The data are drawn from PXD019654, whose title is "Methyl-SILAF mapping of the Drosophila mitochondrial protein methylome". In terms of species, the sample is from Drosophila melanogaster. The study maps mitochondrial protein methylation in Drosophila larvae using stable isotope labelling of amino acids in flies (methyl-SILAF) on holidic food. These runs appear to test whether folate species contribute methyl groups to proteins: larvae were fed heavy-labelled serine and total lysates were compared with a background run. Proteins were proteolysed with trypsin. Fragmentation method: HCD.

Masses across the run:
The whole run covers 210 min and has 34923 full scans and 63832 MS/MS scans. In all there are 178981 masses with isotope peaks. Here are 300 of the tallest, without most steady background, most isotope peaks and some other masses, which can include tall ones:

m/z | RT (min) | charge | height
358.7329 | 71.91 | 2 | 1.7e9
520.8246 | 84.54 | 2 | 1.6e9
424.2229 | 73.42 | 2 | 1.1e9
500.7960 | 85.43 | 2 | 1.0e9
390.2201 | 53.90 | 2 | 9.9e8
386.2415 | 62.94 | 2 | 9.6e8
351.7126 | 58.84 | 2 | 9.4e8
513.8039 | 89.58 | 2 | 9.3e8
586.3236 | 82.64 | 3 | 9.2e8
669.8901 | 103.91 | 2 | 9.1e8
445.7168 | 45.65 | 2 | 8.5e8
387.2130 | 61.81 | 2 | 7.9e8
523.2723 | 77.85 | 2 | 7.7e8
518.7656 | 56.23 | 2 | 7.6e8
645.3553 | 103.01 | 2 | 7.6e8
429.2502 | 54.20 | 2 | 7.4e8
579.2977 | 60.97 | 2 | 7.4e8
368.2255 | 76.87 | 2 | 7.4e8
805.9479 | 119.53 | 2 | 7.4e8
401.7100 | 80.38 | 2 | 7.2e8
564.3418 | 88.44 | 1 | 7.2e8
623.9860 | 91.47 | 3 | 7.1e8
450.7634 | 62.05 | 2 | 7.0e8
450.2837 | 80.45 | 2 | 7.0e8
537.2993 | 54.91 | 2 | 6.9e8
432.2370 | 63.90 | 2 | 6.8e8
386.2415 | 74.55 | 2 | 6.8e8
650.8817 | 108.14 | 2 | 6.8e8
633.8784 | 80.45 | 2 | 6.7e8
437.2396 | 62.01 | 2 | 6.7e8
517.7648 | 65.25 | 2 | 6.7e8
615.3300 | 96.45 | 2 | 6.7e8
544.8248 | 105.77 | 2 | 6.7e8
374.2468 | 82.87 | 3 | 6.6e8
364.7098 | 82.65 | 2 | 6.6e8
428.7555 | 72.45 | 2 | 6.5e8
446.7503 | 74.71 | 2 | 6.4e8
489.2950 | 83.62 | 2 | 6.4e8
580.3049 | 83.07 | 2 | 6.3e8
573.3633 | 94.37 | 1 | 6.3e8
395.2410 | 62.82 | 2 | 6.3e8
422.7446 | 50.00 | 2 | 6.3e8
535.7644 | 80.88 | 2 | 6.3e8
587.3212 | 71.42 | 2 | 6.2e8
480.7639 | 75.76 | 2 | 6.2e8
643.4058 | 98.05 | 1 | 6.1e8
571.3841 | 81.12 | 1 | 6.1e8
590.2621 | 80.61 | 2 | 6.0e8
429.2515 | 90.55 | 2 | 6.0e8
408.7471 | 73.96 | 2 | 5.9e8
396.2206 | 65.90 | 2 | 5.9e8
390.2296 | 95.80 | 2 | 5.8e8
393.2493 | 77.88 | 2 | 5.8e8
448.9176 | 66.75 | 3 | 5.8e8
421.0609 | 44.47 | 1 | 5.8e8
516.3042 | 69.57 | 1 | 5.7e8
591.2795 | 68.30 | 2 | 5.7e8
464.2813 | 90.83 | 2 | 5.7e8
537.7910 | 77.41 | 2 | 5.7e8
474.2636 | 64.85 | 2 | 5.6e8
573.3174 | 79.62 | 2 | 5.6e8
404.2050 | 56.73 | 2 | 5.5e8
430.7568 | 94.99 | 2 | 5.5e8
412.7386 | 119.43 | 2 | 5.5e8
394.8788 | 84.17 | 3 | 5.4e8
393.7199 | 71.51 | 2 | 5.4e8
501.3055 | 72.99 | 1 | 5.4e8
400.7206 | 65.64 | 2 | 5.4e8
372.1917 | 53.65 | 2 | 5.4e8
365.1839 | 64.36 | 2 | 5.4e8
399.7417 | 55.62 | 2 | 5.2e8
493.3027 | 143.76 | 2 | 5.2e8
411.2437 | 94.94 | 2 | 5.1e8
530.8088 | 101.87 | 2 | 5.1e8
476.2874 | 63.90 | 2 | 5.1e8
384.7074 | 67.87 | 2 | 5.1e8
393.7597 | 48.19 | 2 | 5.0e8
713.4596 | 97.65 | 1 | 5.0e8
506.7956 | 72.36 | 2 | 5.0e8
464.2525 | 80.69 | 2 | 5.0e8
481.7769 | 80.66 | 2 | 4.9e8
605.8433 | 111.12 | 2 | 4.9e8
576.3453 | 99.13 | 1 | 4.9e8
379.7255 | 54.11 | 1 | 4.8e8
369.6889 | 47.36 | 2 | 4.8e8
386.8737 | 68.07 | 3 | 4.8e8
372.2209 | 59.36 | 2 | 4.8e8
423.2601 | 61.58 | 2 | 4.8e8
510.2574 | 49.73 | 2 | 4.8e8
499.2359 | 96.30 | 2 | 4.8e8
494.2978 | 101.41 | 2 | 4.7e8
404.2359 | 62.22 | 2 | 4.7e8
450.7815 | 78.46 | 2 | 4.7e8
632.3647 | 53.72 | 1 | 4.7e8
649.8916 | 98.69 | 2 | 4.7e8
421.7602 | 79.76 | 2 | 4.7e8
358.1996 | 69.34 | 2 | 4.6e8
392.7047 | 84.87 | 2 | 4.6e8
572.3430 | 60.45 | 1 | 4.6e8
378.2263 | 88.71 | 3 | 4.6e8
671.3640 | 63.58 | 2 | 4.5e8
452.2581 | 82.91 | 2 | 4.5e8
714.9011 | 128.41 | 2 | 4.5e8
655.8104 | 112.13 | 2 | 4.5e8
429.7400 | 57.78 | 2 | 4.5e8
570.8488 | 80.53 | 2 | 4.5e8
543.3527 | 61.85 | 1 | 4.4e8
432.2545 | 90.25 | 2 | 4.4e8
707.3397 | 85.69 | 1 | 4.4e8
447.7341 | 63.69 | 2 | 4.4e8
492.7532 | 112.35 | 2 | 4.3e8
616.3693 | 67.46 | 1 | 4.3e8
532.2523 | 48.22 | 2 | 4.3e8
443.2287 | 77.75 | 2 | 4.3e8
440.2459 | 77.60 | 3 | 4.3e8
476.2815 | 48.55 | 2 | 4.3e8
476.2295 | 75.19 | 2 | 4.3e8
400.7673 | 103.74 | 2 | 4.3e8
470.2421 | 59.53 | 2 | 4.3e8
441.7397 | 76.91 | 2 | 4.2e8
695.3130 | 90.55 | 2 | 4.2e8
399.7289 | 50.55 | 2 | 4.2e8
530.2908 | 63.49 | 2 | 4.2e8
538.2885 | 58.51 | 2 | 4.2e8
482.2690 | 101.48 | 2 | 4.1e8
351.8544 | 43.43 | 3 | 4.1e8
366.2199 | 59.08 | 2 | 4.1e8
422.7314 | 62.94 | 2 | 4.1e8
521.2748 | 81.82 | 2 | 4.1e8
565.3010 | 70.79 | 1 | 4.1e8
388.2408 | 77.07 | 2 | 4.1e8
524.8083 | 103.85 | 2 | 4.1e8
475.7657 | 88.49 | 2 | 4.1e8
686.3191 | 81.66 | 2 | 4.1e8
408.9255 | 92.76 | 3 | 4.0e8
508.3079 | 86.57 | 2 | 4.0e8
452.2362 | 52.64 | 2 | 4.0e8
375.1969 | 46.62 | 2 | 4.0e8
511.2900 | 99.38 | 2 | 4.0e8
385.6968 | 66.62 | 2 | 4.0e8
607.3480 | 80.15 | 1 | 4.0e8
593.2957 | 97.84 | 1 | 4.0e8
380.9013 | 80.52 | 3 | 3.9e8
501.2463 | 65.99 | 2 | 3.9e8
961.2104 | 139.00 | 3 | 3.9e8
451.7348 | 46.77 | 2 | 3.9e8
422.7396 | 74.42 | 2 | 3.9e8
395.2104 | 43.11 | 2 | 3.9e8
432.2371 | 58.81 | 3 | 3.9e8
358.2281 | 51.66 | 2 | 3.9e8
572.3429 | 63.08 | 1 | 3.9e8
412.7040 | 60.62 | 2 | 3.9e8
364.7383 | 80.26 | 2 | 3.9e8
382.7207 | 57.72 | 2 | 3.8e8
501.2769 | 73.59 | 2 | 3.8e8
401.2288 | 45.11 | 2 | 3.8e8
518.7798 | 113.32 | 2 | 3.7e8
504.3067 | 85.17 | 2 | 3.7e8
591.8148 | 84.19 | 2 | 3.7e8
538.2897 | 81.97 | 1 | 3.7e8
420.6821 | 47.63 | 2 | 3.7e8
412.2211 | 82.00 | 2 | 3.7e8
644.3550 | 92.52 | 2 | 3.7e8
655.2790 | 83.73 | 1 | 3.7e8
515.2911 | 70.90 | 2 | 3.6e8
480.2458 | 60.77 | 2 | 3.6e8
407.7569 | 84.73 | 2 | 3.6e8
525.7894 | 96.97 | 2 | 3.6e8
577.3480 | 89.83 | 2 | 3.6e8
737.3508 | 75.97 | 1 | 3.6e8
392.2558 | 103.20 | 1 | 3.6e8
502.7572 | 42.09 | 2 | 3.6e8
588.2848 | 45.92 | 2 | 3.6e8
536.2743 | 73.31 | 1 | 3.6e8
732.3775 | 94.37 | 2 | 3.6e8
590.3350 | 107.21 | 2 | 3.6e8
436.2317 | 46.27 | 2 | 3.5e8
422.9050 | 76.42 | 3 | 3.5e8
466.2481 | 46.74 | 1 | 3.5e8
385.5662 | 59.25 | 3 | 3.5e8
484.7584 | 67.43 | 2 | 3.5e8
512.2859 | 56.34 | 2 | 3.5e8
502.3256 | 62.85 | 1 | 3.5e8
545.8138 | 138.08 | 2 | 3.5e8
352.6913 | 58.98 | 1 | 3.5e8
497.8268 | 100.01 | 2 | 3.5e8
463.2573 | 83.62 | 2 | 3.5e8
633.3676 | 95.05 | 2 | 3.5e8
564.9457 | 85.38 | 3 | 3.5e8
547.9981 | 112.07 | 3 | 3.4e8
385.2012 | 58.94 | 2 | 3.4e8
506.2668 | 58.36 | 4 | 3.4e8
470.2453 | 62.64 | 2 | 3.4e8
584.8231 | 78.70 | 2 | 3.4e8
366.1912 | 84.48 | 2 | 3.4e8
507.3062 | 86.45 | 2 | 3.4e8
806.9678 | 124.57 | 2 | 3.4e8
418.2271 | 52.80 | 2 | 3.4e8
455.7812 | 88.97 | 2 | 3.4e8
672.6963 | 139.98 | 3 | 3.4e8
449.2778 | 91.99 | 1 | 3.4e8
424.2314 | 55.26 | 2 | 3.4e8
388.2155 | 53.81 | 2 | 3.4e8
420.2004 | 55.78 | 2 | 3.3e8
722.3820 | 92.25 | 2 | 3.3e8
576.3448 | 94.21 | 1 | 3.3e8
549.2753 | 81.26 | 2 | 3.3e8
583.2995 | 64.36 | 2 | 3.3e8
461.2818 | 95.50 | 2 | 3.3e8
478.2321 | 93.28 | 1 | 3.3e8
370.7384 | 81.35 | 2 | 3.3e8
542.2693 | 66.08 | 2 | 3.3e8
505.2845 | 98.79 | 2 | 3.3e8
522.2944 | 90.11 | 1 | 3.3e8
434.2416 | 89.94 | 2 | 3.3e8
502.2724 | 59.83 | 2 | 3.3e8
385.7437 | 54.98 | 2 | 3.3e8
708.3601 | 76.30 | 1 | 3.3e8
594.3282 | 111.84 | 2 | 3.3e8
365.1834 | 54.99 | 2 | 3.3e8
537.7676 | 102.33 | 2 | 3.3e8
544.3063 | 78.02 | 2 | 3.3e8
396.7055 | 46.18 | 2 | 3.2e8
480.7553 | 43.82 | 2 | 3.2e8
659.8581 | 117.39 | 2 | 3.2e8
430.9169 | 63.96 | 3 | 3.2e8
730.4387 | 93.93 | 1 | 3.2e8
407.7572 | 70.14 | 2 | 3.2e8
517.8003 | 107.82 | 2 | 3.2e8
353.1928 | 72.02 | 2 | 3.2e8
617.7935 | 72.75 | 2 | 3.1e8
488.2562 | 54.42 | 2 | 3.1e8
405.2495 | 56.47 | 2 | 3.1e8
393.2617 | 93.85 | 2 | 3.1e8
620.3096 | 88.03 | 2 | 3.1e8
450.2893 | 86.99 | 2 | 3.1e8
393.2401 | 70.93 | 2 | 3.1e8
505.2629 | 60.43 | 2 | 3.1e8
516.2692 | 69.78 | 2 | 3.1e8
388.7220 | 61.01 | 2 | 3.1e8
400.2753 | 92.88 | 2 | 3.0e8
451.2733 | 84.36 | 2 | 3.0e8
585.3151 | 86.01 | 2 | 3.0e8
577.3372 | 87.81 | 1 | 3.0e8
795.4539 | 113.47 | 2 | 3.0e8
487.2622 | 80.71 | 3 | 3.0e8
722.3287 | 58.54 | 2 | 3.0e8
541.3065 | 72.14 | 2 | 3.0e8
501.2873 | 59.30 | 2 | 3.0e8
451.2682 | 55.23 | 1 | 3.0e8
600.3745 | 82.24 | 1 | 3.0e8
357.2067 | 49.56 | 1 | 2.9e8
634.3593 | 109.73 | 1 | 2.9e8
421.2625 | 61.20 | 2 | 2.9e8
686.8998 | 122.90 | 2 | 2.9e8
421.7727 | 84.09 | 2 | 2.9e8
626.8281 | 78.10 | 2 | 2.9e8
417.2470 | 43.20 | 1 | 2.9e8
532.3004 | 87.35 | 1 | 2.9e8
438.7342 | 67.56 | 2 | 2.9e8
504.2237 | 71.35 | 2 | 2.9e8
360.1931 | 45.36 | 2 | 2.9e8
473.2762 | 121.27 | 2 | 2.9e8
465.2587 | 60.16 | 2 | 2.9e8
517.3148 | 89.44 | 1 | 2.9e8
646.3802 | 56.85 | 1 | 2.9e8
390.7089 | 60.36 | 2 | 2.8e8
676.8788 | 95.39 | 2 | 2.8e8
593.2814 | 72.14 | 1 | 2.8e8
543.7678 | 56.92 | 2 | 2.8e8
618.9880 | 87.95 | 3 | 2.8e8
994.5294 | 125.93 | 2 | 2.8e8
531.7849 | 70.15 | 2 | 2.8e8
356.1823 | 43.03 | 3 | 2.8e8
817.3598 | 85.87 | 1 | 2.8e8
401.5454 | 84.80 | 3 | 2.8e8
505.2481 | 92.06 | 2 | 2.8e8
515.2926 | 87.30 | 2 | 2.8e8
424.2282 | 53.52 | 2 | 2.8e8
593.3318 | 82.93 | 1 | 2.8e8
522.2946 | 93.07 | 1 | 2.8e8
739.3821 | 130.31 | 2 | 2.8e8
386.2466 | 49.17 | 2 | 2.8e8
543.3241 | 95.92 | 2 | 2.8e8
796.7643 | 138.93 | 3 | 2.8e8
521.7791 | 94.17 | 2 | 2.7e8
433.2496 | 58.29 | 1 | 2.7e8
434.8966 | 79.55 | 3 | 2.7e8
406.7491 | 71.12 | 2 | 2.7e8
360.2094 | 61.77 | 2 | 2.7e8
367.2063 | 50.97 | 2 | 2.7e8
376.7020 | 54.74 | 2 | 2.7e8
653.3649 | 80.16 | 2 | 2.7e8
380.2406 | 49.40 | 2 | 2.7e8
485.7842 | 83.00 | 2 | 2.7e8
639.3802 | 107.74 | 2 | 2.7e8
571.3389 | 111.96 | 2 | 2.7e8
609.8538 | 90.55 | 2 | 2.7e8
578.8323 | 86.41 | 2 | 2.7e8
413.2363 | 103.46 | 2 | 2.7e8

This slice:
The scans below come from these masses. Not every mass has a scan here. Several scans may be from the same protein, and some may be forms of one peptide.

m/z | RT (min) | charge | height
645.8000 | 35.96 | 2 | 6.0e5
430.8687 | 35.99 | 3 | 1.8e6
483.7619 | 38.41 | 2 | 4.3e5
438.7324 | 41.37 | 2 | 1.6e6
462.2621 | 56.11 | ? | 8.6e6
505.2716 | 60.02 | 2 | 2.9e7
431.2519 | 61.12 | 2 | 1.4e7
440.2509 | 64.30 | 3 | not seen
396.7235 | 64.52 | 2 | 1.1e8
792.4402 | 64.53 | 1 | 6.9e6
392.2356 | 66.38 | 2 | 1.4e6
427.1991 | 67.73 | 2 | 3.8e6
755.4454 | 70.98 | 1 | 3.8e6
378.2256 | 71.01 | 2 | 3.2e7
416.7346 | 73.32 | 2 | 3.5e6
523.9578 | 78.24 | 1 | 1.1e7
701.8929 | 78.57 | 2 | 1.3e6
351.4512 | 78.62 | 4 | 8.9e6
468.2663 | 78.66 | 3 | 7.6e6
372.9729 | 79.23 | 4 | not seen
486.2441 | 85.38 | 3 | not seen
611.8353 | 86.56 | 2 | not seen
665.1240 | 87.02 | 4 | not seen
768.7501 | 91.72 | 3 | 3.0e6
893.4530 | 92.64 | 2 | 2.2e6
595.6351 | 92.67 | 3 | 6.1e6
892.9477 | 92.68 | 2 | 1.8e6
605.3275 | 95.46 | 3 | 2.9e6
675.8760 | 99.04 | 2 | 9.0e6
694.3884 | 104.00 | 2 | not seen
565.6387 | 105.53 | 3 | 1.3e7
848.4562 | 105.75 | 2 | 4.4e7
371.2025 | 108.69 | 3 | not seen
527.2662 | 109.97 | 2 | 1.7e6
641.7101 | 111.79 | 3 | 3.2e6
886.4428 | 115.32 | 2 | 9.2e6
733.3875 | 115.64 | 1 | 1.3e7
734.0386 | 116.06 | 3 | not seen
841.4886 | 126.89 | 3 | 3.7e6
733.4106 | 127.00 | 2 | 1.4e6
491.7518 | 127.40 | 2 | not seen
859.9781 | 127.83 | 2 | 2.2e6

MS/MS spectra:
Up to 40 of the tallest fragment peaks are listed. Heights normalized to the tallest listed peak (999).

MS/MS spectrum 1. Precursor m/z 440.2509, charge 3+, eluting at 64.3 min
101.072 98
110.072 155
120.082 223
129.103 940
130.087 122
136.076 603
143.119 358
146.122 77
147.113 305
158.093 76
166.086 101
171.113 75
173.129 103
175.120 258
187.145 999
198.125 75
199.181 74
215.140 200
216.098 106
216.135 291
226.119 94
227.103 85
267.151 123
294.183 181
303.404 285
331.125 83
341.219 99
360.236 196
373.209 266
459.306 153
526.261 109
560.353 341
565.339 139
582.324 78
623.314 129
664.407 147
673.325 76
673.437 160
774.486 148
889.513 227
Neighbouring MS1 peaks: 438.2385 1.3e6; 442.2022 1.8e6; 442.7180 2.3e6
Ranked matches:
1. TLTNDTLTVGKR (99%)
Source protein: GTPase Era, mitochondrial (Dmel\CG7488, Q9VG07)
What each peak is:
158.093  y_1-NH3
175.120  y_1
187.145  a_2
215.140  b_2
331.125  int. TND
360.236  y_3
459.306  y_4
560.353  y_5
673.437  y_6
774.486  y_7
889.513  y_8

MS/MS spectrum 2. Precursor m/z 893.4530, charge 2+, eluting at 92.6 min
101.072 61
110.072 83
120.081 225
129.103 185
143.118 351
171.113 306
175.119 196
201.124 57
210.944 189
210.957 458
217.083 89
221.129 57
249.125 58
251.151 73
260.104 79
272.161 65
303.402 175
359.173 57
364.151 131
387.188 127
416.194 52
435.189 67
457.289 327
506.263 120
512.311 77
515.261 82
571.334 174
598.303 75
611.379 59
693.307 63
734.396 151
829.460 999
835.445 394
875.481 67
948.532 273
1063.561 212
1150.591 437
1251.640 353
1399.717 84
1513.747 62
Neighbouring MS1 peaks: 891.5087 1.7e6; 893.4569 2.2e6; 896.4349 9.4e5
Ranked matches:
1. AVTDFTSDITYNPGKR picked at isotope +1 (99%)
Source protein: Tryptophan--tRNA ligase, mitochondrial (TrpRS-m, Q9VVL8)
What each peak is:
120.081  imm F
143.118  a_2
171.113  b_2
175.119  y_1
201.124  int. VT
217.083  int. TD
221.129  int. FT-CO
249.125  int. FT
272.161  b_3
364.151  int. TDF
387.188  b_4
457.289  y_4
571.334  y_5
734.396  y_6
835.445  y_7
948.532  y_8
1063.561  y_9
1150.591  y_10
1251.640  y_11
1513.747  y_13

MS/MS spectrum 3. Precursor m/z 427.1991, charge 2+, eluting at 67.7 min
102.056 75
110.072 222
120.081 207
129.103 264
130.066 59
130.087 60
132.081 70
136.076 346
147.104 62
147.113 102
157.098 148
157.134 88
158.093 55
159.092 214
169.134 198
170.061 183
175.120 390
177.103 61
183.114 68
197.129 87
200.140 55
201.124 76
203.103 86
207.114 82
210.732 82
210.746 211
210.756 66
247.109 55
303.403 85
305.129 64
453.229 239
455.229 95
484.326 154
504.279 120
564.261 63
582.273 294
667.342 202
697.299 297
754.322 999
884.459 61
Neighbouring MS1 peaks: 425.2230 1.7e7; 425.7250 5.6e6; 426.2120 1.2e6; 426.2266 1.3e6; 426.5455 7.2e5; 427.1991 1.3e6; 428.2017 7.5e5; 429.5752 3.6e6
Ranked matches:
1. VGDEFMR (99%)
Source protein: Purple acid phosphatase (Dmel\CG1637, X2JB52)
What each peak is:
102.056  imm E
120.081  imm F
129.103  a_2
157.098  b_2
158.093  y_1-NH3
175.120  y_1
453.229  y_3
564.261  y_4-H2O
582.273  y_4
697.299  y_5
754.322  y_6

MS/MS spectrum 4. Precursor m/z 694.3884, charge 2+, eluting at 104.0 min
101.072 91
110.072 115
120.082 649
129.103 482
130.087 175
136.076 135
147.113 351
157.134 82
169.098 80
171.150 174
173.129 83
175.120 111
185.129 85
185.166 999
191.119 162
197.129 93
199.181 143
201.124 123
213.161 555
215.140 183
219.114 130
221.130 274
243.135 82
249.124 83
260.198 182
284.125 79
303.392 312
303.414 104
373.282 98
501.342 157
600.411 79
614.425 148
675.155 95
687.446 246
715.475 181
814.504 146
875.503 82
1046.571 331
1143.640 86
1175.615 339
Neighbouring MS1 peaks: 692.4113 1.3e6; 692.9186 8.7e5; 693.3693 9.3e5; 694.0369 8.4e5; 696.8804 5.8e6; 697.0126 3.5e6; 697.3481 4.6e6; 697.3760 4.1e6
Ranked matches:
1. VLEGNC(+57.02)TLQLLK (99%)
Source protein: threonine--tRNA ligase (ThrRS, Q8MRL7)
What each peak is:
101.072  imm Q
129.103  y_1-H2O
130.087  y_1-NH3
147.113  y_1
185.166  a_2
197.129  int. TL-H2O
213.161  b_2
215.140  int. TL
243.135  int. LE
260.198  y_2
373.282  y_3
501.342  y_4
614.425  y_5
715.475  y_6
875.503  y_7
1046.571  y_9
1175.615  y_10

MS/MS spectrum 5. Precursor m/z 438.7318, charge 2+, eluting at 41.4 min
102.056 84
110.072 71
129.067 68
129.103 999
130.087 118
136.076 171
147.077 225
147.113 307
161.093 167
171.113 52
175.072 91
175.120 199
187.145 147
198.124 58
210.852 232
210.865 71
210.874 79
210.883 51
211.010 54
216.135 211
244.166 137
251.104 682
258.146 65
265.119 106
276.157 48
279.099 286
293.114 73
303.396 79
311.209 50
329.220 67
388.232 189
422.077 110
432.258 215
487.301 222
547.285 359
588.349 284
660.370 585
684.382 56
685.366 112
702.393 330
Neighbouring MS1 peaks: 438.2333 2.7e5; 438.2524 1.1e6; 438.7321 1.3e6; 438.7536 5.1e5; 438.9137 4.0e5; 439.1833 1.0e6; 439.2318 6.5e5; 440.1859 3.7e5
Ranked matches:
1. SSNTVNVR (99%)
Source protein: threonine--tRNA ligase (ThrRS, Q8MRL7)
What each peak is:
147.077  a_2
175.072  b_2
175.120  y_1
388.232  y_3
487.301  y_4
588.349  y_5
684.382  y_6-H2O
685.366  y_6-NH3
702.393  y_6
Further peaks fit a co-eluting peptide: SKIDTVGR (2+, m/z 438.25): b_2 216.135, b_3 329.220, y_4 432.258, y_5 547.285, y_6 660.370

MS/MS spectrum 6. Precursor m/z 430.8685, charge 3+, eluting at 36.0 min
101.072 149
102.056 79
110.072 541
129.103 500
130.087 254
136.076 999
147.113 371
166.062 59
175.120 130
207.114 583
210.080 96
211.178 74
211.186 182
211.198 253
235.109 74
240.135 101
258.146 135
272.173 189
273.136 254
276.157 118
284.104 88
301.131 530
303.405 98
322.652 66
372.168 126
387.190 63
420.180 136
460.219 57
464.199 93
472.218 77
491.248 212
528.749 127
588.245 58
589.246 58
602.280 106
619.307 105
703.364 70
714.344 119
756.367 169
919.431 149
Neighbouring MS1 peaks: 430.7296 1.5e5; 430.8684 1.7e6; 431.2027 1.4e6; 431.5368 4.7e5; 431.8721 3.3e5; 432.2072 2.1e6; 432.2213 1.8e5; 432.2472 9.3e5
Ranked matches:
1. AYHYHQSQEK (99%)
Source protein: Mitochondrial pyruvate carrier (Mpc2a, Q9VHB1)
What each peak is:
101.072  imm Q
102.056  imm E
110.072  imm H
129.103  y_1-H2O
130.087  y_1-NH3
136.076  imm Y
147.113  y_1
207.114  a_2
235.109  b_2
258.146  y_2-H2O
273.136  int. YH-CO
276.157  y_2
301.131  int. YH
372.168  b_3
387.190  y_3-NH3
460.219  y_7²⁺
464.199  int. YHY
491.248  y_4
528.749  y_8²⁺
602.280  y_5-NH3
619.307  y_5
756.367  y_6
919.431  y_7

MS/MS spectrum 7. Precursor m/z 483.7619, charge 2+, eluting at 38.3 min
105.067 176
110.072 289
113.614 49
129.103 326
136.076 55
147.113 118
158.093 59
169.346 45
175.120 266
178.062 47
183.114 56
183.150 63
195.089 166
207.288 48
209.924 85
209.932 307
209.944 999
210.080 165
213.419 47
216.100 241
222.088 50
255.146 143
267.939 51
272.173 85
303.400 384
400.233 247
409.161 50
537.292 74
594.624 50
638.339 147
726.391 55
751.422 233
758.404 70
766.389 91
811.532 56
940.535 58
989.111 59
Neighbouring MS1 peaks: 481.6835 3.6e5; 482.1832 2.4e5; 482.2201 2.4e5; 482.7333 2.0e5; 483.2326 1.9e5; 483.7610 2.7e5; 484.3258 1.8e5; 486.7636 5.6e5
Ranked matches:
1. SQLTHPQR (99%)
Source protein: Succinate dehydrogenase assembly factor 3, mitochondrial (Sdhaf3, Q8SZ16)
What each peak is:
110.072  imm H
158.093  y_1-NH3
175.120  y_1
216.100  b_2
400.233  y_3
537.292  y_4
638.339  y_5
751.422  y_6

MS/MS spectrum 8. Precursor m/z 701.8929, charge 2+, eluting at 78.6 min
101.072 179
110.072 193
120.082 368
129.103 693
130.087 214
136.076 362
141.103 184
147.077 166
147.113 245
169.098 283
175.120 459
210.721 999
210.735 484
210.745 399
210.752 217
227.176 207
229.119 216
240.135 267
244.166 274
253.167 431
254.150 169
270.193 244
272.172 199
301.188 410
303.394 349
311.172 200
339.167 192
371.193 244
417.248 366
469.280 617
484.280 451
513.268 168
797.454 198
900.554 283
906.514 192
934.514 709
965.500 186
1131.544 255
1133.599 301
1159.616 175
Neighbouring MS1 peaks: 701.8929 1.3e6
Ranked matches:
1. LRPLWMHPAGPK (99%)
Source protein: Mitochondrial pyruvate carrier (Mpc2a, Q9VHB1)
What each peak is:
110.072  imm H
129.103  y_1-H2O
130.087  y_1-NH3
147.113  y_1
244.166  y_2
253.167  b_2-NH3
270.193  b_2
301.188  y_3
469.280  y_5
797.454  b_6
906.514  a_7
934.514  b_7
1133.599  y_10
1159.616  b_10

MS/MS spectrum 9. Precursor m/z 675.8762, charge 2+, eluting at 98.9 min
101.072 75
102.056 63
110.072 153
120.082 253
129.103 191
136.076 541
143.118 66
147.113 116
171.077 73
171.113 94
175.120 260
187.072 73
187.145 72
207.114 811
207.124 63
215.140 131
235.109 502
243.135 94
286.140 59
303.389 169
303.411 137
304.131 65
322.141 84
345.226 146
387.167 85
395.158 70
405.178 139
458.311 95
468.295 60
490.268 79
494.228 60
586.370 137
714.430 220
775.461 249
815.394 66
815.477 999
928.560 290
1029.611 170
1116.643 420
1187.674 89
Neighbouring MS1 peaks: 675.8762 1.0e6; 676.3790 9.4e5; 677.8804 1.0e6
Ranked matches:
1. YASTITQQLGIR (99%)
Source protein: Succinate dehydrogenase assembly factor 3, mitochondrial (Sdhaf3, Q8SZ16)
What each peak is:
101.072  imm Q
136.076  imm Y
143.118  int. LG-CO
171.113  int. LG
175.120  y_1
187.145  int. TI-CO
207.114  a_2
215.140  int. TI
235.109  b_2
304.131  b_3-H2O
322.141  b_3
345.226  y_3
405.178  b_4-H2O
458.311  y_4
586.370  y_5
714.430  y_6
815.477  y_7
928.560  y_8
1029.611  y_9
1116.643  y_10
1187.674  y_11

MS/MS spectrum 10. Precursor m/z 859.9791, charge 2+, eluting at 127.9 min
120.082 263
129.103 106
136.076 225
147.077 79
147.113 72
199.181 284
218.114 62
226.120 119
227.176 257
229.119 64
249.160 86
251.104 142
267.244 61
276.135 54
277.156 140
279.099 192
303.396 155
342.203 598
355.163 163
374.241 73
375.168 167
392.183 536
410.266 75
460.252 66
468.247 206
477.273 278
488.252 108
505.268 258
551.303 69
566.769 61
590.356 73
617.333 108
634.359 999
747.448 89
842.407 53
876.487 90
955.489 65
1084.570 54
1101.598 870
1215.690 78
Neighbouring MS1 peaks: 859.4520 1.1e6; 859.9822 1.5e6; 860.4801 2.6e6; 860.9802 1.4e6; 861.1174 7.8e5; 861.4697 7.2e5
Ranked matches:
1. LLDYLPQEIPYNLK (99%)
Source protein: GTPase Era, mitochondrial (Dmel\CG7488, Q9VG07)
What each peak is:
129.103  y_1-H2O
136.076  imm Y
147.113  y_1
199.181  a_2
226.120  int. PQ
227.176  b_2
229.119  int. LD
249.160  int. YL-CO
251.104  int. DY-CO
277.156  int. YL
279.099  int. DY
342.203  b_3
355.163  int. PQE
374.241  y_3
375.168  int. PYN
392.183  int. LDY
468.247  int. LPQE
477.273  a_4
488.252  int. IPYN
505.268  b_4
551.303  y_9²⁺
617.333  y_5-NH3
634.359  y_5
747.448  y_6
876.487  y_7
955.489  b_8-NH3
1084.570  y_9-NH3
1101.598  y_9

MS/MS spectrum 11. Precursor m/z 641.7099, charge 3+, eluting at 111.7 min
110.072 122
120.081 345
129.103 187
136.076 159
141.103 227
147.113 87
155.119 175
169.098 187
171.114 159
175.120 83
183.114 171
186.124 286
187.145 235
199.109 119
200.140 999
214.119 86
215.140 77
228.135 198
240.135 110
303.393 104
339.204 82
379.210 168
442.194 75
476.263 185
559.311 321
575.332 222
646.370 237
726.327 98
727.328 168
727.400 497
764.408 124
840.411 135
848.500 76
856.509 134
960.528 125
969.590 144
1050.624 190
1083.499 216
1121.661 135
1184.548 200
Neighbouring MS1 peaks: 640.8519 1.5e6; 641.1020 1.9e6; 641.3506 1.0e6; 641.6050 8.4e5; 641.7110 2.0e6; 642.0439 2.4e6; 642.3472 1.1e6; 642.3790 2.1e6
Ranked matches:
1. NIPAAVHVAPLLPAPDISK (90%)
Source protein: Tryptophan--tRNA ligase, mitochondrial (TrpRS-m, Q9VVL8)
What each peak is:
110.072  imm H
129.103  y_1-H2O
147.113  y_1
200.140  a_2
228.135  b_2
240.135  int. PAA
339.204  int. PAAV
379.210  int. AAVH
476.263  int. PAAVH
559.311  y_5
575.332  int. PAAVHV
727.400  y_7
848.500  y_17²⁺
1050.624  y_10
1121.661  y_11

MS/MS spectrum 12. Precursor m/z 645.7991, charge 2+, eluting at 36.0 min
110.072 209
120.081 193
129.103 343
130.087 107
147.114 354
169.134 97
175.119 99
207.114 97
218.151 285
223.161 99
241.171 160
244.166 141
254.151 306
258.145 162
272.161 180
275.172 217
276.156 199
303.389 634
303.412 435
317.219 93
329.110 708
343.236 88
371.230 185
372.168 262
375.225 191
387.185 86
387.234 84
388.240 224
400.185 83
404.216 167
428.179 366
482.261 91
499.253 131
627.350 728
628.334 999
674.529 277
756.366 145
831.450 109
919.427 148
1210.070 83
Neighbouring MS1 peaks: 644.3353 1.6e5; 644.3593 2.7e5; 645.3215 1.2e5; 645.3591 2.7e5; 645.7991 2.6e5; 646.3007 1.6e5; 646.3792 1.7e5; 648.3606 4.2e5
Same neutral mass as scan 6, in a different charge state and at about the same time. The peaks in common include scan 6's b_3, y_1, y_2, y_6 and y_7.
Ranked matches:
1. AYHYHQSQEK (99%)
Source protein: Mitochondrial pyruvate carrier (Mpc2a, Q9VHB1)
What each peak is:
110.072  imm H
129.103  y_1-H2O
130.087  y_1-NH3
147.114  y_1
207.114  a_2
258.145  y_2-H2O
276.156  y_2
372.168  b_3
387.185  y_3-NH3
404.216  y_3
756.366  y_6
919.427  y_7

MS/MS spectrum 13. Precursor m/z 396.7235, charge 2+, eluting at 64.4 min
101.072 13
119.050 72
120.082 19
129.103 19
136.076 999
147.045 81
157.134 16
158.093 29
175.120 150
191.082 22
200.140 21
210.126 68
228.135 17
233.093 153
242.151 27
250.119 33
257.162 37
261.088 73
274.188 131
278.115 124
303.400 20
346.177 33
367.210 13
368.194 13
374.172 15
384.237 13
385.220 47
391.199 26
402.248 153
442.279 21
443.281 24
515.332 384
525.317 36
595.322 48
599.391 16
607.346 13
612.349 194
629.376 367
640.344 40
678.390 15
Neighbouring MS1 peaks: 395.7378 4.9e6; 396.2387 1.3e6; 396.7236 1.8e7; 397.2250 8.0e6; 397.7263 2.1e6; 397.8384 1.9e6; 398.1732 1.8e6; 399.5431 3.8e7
Ranked matches:
1. NYLGAVR (99%)
Source protein: Tryptophan--tRNA ligase, mitochondrial (TrpRS-m, Q9VVL8)
What each peak is:
136.076  imm Y
158.093  y_1-NH3
175.120  y_1
228.135  int. GAV
242.151  int. LGA
250.119  a_2
257.162  y_2-NH3
261.088  b_2-NH3
274.188  y_2
278.115  b_2
374.172  b_3-NH3
384.237  y_4-H2O
385.220  y_4-NH3
391.199  b_3
402.248  y_4
515.332  y_5
678.390  y_6

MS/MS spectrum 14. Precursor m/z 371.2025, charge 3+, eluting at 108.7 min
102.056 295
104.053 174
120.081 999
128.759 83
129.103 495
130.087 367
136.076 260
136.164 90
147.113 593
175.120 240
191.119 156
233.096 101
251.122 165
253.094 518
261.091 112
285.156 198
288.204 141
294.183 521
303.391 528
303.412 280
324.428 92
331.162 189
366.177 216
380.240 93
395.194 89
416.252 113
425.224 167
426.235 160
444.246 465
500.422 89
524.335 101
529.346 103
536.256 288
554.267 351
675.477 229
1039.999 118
Ranked matches:
1. KSDLLEMFK picked at isotope +1 (99%)
Source protein: threonine--tRNA ligase (ThrRS, Q8MRL7)
What each peak is:
102.056  imm E
104.053  imm M
120.081  imm F
129.103  y_1-H2O
130.087  y_1-NH3
147.113  y_1
233.096  int. EM-CO
261.091  int. EM
294.183  y_2
331.162  b_3
416.252  a_4
425.224  y_3
426.235  b_4-H2O
444.246  b_4
536.256  y_4-H2O
554.267  y_4

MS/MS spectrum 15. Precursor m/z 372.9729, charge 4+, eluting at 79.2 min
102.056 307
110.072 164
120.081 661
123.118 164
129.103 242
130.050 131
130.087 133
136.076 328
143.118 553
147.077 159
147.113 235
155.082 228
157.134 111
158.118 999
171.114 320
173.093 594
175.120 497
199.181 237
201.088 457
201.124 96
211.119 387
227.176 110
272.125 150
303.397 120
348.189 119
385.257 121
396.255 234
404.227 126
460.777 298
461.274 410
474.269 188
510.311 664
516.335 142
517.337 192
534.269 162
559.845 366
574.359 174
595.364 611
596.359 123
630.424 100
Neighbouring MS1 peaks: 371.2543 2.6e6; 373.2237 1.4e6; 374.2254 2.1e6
Ranked matches:
1. VAEAVVEHLRPIR (99%)
Source protein: Tryptophan--tRNA ligase, mitochondrial (TrpRS-m, Q9VVL8)
What each peak is:
102.056  imm E
110.072  imm H
143.118  a_2
171.114  b_2
175.120  y_1
272.125  int. AEA
385.257  y_3
396.255  y_6²⁺
460.777  y_7²⁺
510.311  y_8²⁺
559.845  y_9²⁺
595.364  y_10²⁺

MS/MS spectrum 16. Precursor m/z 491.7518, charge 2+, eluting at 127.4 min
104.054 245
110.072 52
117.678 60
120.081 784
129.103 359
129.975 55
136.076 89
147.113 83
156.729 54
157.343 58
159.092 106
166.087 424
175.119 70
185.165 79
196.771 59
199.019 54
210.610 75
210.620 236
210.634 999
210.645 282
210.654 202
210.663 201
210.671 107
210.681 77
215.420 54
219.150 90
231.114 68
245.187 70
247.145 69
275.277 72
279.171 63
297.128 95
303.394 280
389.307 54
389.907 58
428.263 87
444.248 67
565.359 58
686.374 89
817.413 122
Ranked matches:
1. KSDLLEMF (95%)
Source protein: threonine--tRNA ligase (ThrRS, Q8MRL7)
What each peak is:
104.054  imm M
120.081  imm F
166.087  y_1
279.171  b_5²⁺
297.128  y_2
444.248  b_4
686.374  b_6
817.413  b_7

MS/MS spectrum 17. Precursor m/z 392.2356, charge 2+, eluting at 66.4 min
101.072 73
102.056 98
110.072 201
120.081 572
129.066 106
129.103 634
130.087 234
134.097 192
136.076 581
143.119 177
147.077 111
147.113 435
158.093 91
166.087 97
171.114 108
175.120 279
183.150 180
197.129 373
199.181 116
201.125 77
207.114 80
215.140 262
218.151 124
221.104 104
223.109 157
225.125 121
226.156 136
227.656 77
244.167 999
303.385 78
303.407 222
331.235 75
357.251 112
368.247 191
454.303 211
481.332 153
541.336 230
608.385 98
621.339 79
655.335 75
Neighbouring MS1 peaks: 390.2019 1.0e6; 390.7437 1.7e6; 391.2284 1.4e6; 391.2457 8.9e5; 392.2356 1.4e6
Ranked matches:
1. ELSPLPK (95%)
Source protein: threonine--tRNA ligase (ThrRS, Q8MRL7)
What each peak is:
102.056  a_1
129.103  y_1-H2O
130.087  y_1-NH3
147.113  y_1
215.140  a_2
225.125  b_2-H2O
226.156  y_2-H2O
227.656  y_4²⁺
244.167  y_2
357.251  y_3
454.303  y_4
541.336  y_5

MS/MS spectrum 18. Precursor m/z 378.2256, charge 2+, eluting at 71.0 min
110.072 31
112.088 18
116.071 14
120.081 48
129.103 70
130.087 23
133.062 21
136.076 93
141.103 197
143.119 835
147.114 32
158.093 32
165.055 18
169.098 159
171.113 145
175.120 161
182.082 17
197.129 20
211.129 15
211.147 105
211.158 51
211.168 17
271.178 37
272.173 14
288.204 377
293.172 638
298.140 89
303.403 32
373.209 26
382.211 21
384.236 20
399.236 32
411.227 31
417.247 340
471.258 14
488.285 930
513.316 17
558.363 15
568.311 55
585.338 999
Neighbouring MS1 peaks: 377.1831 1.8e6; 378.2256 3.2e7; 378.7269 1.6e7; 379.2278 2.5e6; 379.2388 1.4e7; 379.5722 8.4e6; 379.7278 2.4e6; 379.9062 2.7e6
Ranked matches:
1. GLPAELR (99%)
Source protein: Succinate dehydrogenase assembly factor 3, mitochondrial (Sdhaf3, Q8SZ16)
What each peak is:
112.088  imm R-NH3
141.103  int. PA-CO
143.119  a_2
158.093  y_1-NH3
169.098  int. PA
171.113  b_2
175.120  y_1
211.147  int. LP
271.178  y_2-NH3
288.204  y_2
293.172  y_5²⁺
298.140  int. PAE
399.236  y_3-H2O
411.227  int. LPAE
417.247  y_3
471.258  y_4-NH3
488.285  y_4
568.311  y_5-NH3
585.338  y_5

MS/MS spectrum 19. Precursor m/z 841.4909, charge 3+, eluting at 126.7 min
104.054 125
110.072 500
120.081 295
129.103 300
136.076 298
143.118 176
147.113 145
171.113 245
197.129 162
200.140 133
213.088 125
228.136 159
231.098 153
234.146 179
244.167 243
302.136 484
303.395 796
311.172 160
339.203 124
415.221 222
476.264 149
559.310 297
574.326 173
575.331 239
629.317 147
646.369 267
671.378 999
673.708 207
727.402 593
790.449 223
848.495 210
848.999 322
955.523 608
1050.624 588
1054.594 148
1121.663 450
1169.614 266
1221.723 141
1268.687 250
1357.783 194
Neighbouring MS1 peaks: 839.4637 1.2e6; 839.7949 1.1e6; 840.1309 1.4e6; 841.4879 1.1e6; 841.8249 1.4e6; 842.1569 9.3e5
Relative to scan 11, the neutral mass is about 599.34 Da heavier. Shared peaks include scan 11's y_1, y_5, y_7, y_10, y_11 and y_17²⁺.
Ranked matches:
1. LGLGTSANIPAAVHVAPLLPAPDISK (90%)
Source protein: Tryptophan--tRNA ligase, mitochondrial (TrpRS-m, Q9VVL8)
What each peak is:
110.072  imm H
129.103  y_1-H2O
143.118  a_2
147.113  y_1
171.113  b_2
228.136  int. GLG
234.146  y_2
339.203  int. PAAV
476.264  int. PAAVH
559.310  y_5
575.331  int. PAAVHV
727.402  y_7
848.495  y_17²⁺
848.999  y_17²⁺ isotope
1050.624  y_10
1121.663  y_11
1357.783  y_13

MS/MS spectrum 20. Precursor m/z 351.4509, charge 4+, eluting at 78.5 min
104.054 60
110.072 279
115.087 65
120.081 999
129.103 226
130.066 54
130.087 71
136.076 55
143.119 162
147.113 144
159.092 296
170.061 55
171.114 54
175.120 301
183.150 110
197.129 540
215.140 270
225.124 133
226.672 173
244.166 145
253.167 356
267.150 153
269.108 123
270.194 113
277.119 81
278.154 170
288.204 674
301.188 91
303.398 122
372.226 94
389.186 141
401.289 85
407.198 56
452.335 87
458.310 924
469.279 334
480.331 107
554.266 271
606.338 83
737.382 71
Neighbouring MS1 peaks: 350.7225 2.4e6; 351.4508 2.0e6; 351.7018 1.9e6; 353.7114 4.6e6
Same neutral mass as scan 8, in a different charge state and at about the same time. Shared peaks include scan 8's b_2, y_1, y_2, y_3 and y_5.
Ranked matches:
1. LRPLWMHPAGPK (99%)
Source protein: Mitochondrial pyruvate carrier (Mpc2a, Q9VHB1)
What each peak is:
104.054  imm M
110.072  imm H
129.103  y_1-H2O
130.087  y_1-NH3
147.113  y_1
159.092  imm W
175.120  b_3-H2O²⁺
244.166  y_2
253.167  b_2-NH3
270.194  b_2
301.188  y_3
372.226  y_4
452.335  a_4
469.279  y_5
480.331  b_4
606.338  y_6
737.382  y_7

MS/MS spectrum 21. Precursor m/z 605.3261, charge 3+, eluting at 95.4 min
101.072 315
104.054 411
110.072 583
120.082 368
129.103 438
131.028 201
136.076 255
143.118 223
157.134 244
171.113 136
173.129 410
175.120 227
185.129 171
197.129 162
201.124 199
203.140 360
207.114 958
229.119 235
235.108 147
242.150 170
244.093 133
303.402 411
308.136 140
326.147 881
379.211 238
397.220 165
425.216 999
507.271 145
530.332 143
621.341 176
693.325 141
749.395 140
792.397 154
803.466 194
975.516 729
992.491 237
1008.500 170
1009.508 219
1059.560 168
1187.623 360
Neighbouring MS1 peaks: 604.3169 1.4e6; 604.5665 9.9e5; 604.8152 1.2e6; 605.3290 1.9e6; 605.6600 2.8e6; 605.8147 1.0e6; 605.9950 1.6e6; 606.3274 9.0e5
Ranked matches:
1. STHVPVGADQIQHIQLA (90%)
Source protein: Tryptophan--tRNA ligase, mitochondrial (TrpRS-m, Q9VVL8)
What each peak is:
101.072  imm Q
110.072  imm H
185.129  y_2-H2O
203.140  y_2
244.093  int. GAD
308.136  b_3-H2O
326.147  b_3
379.211  int. IQH
397.220  a_4
425.216  b_4
507.271  int. QIQH
621.341  b_6
749.395  b_8
992.491  b_10

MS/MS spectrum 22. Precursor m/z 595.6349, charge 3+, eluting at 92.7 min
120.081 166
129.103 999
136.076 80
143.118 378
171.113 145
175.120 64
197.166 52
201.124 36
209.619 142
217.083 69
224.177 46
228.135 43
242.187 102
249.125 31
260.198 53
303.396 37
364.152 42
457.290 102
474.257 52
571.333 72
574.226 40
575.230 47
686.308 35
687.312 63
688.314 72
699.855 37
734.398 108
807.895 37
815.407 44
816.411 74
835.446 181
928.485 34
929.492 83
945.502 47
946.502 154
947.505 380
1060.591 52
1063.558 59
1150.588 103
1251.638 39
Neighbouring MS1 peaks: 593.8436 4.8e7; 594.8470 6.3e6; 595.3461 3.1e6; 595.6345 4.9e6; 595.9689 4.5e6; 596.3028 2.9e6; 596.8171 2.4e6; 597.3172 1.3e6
Ranked matches:
1. AVTDFTSDITYNPGKR (99%)
Source protein: Tryptophan--tRNA ligase, mitochondrial (TrpRS-m, Q9VVL8)
What each peak is:
120.081  imm F
136.076  imm Y
143.118  a_2
171.113  b_2
175.120  y_1
364.152  int. TDF
457.290  y_4
571.333  y_5
699.855  y_12²⁺
734.398  y_6
807.895  y_14²⁺
835.446  y_7
1063.558  y_9
1150.588  y_10
1251.638  y_11

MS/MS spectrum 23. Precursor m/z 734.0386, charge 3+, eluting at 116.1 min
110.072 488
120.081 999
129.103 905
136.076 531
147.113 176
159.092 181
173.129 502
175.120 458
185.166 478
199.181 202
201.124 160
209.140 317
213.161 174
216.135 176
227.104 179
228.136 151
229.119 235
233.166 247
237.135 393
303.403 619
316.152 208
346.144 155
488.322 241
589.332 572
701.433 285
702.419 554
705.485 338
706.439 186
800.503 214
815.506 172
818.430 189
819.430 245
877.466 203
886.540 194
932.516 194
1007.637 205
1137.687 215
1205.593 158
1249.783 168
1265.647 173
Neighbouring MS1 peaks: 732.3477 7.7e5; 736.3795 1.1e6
Ranked matches:
1. YPADIHTDSSPEALIVESVR picked at isotope +1 (90%)
Source protein: GTPase Era, mitochondrial (Dmel\CG7488, Q9VG07)
What each peak is:
110.072  imm H
136.076  imm Y
175.120  y_1
316.152  int. VES
589.332  y_5
702.419  y_6
815.506  y_7
886.540  y_8

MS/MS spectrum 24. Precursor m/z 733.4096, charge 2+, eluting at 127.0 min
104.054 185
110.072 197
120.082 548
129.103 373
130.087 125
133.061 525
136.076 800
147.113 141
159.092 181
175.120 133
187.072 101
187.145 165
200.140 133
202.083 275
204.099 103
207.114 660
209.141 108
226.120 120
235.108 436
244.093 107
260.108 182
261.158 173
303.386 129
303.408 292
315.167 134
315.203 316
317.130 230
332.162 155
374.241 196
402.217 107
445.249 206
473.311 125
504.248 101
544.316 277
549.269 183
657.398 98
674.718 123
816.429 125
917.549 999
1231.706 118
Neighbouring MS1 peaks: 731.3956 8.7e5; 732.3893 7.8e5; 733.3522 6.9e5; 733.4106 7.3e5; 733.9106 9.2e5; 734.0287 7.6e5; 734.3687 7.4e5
Ranked matches:
1. AYSNLPSFLVLNK (99%)
Source protein: GTPase Era, mitochondrial (Dmel\CG7488, Q9VG07)
What each peak is:
120.082  imm F
129.103  y_1-H2O
130.087  y_1-NH3
136.076  imm Y
147.113  y_1
202.083  int. SN
207.114  a_2
235.108  b_2
261.158  y_2
315.167  int. SNL
332.162  int. PSF
374.241  y_3
445.249  int. LPSF
473.311  y_4
544.316  int. PSFLV
549.269  b_5
657.398  int. PSFLVL
917.549  y_8
1231.706  y_11

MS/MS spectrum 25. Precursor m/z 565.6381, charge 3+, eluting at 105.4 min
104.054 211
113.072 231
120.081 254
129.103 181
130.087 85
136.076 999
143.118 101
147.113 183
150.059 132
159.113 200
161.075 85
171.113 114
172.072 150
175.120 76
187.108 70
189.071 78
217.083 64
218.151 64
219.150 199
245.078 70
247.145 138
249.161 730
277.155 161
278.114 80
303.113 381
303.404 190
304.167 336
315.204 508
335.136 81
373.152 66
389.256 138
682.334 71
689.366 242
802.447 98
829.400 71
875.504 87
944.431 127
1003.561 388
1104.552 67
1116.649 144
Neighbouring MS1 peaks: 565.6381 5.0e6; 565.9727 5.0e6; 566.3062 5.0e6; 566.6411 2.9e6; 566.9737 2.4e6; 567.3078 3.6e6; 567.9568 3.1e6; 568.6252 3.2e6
Ranked matches:
1. LYNGMIGAADKFVPAK (90%)
Source protein: Mitochondrial pyruvate carrier (Mpc2a, Q9VHB1)
What each peak is:
104.054  imm M
120.081  imm F
129.103  y_1-H2O
130.087  y_1-NH3
136.076  imm Y
143.118  int. IG-CO
147.113  y_1
161.075  int. GM-CO
171.113  int. IG
172.072  int. NG
189.071  int. GM
218.151  y_2
219.150  int. FV-CO
247.145  int. FV
249.161  a_2
277.155  b_2
278.114  int. YN
303.113  int. NGM
315.204  y_3
335.136  int. YNG
875.504  y_8
1003.561  y_10
1116.649  y_11

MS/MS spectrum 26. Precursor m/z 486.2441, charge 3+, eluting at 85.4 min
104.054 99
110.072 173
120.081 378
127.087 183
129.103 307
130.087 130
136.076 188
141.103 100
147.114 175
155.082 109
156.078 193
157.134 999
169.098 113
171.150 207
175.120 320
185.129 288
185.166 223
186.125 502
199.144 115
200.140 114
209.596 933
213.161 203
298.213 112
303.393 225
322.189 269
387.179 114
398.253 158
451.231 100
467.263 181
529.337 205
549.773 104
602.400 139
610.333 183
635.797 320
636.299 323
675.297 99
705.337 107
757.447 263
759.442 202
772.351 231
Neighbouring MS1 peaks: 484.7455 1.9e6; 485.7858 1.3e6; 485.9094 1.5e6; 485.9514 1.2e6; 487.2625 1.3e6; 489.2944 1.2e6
Ranked matches:
1. ALGDNYVRDEFR picked at isotope +2 (85%)
Source protein: Succinate dehydrogenase assembly factor 3, mitochondrial (Sdhaf3, Q8SZ16)
What each peak is:
120.081  imm F
136.076  imm Y
157.134  a_2
175.120  y_1
185.129  b_2
322.189  y_2
451.231  y_3
549.773  y_8²⁺
635.797  y_10²⁺
636.299  y_10²⁺ isotope
705.337  y_5-NH3

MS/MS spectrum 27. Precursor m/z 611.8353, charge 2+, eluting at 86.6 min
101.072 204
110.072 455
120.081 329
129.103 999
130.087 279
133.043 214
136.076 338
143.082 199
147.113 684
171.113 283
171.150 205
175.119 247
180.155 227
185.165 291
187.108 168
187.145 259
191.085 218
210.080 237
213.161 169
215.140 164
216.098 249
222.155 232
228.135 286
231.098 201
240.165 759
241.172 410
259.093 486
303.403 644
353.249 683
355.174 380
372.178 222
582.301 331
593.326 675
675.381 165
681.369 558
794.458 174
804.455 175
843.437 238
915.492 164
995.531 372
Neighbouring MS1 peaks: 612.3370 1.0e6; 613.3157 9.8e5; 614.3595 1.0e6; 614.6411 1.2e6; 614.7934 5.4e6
Ranked matches:
1. AGVSNLVNIHAQ (85%)
Source protein: Tryptophan--tRNA ligase, mitochondrial (TrpRS-m, Q9VVL8)
What each peak is:
101.072  a_2
110.072  imm H
228.135  b_3
355.174  y_3
582.301  y_5
681.369  y_6
794.458  y_7
995.531  y_9

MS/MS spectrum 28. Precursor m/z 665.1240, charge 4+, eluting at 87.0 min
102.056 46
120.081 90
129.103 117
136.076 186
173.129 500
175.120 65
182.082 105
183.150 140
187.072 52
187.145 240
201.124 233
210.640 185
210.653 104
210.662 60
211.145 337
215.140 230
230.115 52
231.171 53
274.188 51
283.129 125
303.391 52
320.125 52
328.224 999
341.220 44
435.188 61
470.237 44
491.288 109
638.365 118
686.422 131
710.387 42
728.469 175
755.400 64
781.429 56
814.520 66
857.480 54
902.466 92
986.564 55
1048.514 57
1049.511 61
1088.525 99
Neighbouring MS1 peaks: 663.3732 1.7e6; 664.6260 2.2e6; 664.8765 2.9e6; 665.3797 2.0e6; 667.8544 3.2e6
Ranked matches: none found

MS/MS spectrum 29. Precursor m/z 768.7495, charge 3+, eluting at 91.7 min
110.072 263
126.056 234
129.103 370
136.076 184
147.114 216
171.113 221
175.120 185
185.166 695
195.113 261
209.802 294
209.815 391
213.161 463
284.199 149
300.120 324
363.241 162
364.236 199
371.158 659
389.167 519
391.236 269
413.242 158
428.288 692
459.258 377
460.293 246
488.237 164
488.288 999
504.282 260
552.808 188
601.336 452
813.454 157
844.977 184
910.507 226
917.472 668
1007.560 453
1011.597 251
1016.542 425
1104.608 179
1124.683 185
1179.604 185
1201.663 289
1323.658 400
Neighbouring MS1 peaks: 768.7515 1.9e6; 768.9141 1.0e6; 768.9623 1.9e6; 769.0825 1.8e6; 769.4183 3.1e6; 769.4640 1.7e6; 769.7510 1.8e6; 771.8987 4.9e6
Ranked matches:
1. (+42.01)-SSTAVQPPPPVPPPPPSAVPSAGK (90%)
Source protein: Mitochondrial pyruvate carrier (Mpc2a, Q9VHB1)
What each peak is:
129.103  y_1-H2O
147.114  y_1
300.120  b_3-H2O
371.158  b_4-H2O
389.167  b_4
391.236  int. PPPV
459.258  y_5
488.237  b_5
488.288  int. PPPPV
504.282  y_11²⁺
552.808  y_12²⁺
601.336  y_13²⁺
813.454  y_9
844.977  y_18²⁺
910.507  y_10
1007.560  y_11
1104.608  y_12
1201.663  y_13

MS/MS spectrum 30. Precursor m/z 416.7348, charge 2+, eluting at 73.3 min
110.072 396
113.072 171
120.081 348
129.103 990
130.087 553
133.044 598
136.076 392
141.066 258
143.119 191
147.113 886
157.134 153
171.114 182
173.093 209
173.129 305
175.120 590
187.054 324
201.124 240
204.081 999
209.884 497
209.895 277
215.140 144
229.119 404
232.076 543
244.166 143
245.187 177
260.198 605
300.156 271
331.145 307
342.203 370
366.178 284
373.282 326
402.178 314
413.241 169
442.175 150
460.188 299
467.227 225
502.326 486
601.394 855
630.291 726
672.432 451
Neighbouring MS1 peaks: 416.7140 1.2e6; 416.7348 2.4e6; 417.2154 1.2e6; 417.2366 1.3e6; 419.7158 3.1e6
Ranked matches:
1. C(+57.02)VAEILK (50%)
2. C(+57.02)AVEILK (35%)
The peaks leave doubt about the order of one residue pair.
Source protein: ATP-dependent DNA helicase II subunit 2 (ku80, L0CQ20), if the peptide is right
What each peak is for the leading candidate:
129.103  y_1-H2O
130.087  y_1-NH3
133.044  a_1
147.113  y_1
260.198  y_2
300.156  int. VAE
331.145  b_3
373.282  y_3
413.241  int. VAEI
442.175  b_4-H2O
460.188  b_4
502.326  y_4
672.432  y_6

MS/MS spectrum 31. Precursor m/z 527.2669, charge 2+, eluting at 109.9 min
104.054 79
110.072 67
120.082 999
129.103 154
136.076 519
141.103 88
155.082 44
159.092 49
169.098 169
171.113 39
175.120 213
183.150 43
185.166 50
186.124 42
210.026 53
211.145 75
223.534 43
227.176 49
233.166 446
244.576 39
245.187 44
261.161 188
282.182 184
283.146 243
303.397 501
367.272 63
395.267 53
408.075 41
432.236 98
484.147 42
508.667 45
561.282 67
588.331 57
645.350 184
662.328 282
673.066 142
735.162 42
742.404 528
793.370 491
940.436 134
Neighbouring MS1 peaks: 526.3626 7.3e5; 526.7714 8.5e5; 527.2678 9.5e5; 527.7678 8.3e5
Ranked matches:
1. LFMTEWAR (99%)
Source protein: Succinate dehydrogenase assembly factor 3, mitochondrial (Sdhaf3, Q8SZ16)
What each peak is:
104.054  imm M
120.082  imm F
159.092  imm W
175.120  y_1
233.166  a_2
261.161  b_2
432.236  y_3
561.282  y_4
662.328  y_5
793.370  y_6
940.436  y_7

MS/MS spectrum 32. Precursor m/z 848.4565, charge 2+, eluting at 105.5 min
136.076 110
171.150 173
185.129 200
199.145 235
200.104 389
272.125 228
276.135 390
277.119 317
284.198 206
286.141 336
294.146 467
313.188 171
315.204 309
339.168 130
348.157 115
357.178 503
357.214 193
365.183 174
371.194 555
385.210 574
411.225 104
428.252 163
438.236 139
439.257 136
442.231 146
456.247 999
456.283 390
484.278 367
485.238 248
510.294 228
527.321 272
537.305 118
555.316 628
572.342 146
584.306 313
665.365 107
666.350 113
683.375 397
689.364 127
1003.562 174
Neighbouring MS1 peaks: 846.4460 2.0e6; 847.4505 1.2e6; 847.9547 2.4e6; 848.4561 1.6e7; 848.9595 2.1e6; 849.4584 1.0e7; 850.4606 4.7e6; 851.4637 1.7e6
Ranked matches:
1. LYNGMIGAADKFVPAK picked at isotope +1 (35%)
Source protein: Mitochondrial pyruvate carrier (Mpc2a, Q9VHB1), if the peptide is right
What each peak is:
136.076  imm Y
315.204  y_3
1003.562  y_10

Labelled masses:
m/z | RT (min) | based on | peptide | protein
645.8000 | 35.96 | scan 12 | AYHYHQSQEK | Mpc2a
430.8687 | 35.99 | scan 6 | AYHYHQSQEK | Mpc2a
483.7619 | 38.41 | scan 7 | SQLTHPQR | Sdhaf3
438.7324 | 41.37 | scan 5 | SSNTVNVR | ThrRS
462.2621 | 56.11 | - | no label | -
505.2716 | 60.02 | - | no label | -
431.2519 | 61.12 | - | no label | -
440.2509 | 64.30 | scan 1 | TLTNDTLTVGKR | GTPase Era, mitochondrial (Q9VG07)
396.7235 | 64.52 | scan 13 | NYLGAVR | TrpRS-m
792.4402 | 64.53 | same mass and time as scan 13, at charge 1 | NYLGAVR | TrpRS-m
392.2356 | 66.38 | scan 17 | ELSPLPK | ThrRS
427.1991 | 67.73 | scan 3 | VGDEFMR | Purple acid phosphatase (X2JB52)
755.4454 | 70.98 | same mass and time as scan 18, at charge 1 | GLPAELR | Sdhaf3
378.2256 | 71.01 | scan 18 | GLPAELR | Sdhaf3
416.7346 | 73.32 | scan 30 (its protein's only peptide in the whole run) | C(+57.02)VAEILK (only a guess) | ku80, if the peptide is right (rests on one peptide)
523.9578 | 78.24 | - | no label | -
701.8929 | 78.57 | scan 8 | LRPLWMHPAGPK | Mpc2a
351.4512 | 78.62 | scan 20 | LRPLWMHPAGPK | Mpc2a
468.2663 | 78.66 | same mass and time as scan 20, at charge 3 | LRPLWMHPAGPK | Mpc2a
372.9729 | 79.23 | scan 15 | VAEAVVEHLRPIR | TrpRS-m
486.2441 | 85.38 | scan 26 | ALGDNYVRDEFR picked at isotope +2 | Sdhaf3
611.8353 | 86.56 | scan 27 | AGVSNLVNIHAQ | TrpRS-m
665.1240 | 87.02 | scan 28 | no label | -
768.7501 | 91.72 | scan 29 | (+42.01)-SSTAVQPPPPVPPPPPSAVPSAGK | Mpc2a
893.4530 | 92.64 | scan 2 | AVTDFTSDITYNPGKR picked at isotope +1 | TrpRS-m
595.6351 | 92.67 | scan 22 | AVTDFTSDITYNPGKR | TrpRS-m
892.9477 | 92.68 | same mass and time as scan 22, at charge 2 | AVTDFTSDITYNPGKR | TrpRS-m
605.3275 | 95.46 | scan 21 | STHVPVGADQIQHIQLA | TrpRS-m
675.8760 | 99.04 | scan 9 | YASTITQQLGIR | Sdhaf3
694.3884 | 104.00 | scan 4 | VLEGNC(+57.02)TLQLLK | ThrRS
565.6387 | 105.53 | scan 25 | LYNGMIGAADKFVPAK | Mpc2a
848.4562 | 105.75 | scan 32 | LYNGMIGAADKFVPAK picked at isotope +1 (only a guess) | Mpc2a, if the peptide is right
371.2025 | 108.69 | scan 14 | KSDLLEMFK picked at isotope +1 | ThrRS
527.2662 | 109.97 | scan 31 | LFMTEWAR | Sdhaf3
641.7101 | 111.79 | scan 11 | NIPAAVHVAPLLPAPDISK | TrpRS-m
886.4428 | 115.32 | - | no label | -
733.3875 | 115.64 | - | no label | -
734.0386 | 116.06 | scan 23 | YPADIHTDSSPEALIVESVR picked at isotope +1 | GTPase Era, mitochondrial (Q9VG07)
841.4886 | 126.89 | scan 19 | LGLGTSANIPAAVHVAPLLPAPDISK | TrpRS-m
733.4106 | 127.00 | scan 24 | AYSNLPSFLVLNK | GTPase Era, mitochondrial (Q9VG07)
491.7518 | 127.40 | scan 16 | KSDLLEMF | ThrRS
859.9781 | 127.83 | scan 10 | LLDYLPQEIPYNLK | GTPase Era, mitochondrial (Q9VG07)

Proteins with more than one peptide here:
- Scans 1, 10, 23 and 24: 4 peptides of GTPase Era, mitochondrial (Dmel\CG7488, Q9VG07). These scans cover residues 171-183, 199-210, 266-285 and 288-301 of its 373 residues.
- Scans 2, 11, 13, 15, 19, 21, 22 and 27: 7 peptides of Tryptophan--tRNA ligase, mitochondrial (TrpRS-m, Q9VVL8). These scans cover residues 96-102, 217-233, 300-327, 352-364 and 403-428 of its 665 residues.
- Scans 4, 5, 14, 16 and 17: 5 peptides of threonine--tRNA ligase (ThrRS, Q8MRL7). These scans cover residues 75-81, 158-169, 249-257 and 707-714 of its 747 residues.
- Scans 6, 8, 12, 20, 25 and 29: 4 peptides of Mitochondrial pyruvate carrier (Mpc2a, Q9VHB1). These scans cover residues 2-25, 31-58 and 133-142 of its 154 residues. Scan 32 may belong here too.
- Scans 7, 9, 18, 26 and 31: 5 peptides of Succinate dehydrogenase assembly factor 3, mitochondrial (Sdhaf3, Q8SZ16). These scans cover residues 7-14, 28-46 and 58-77 of its 120 residues.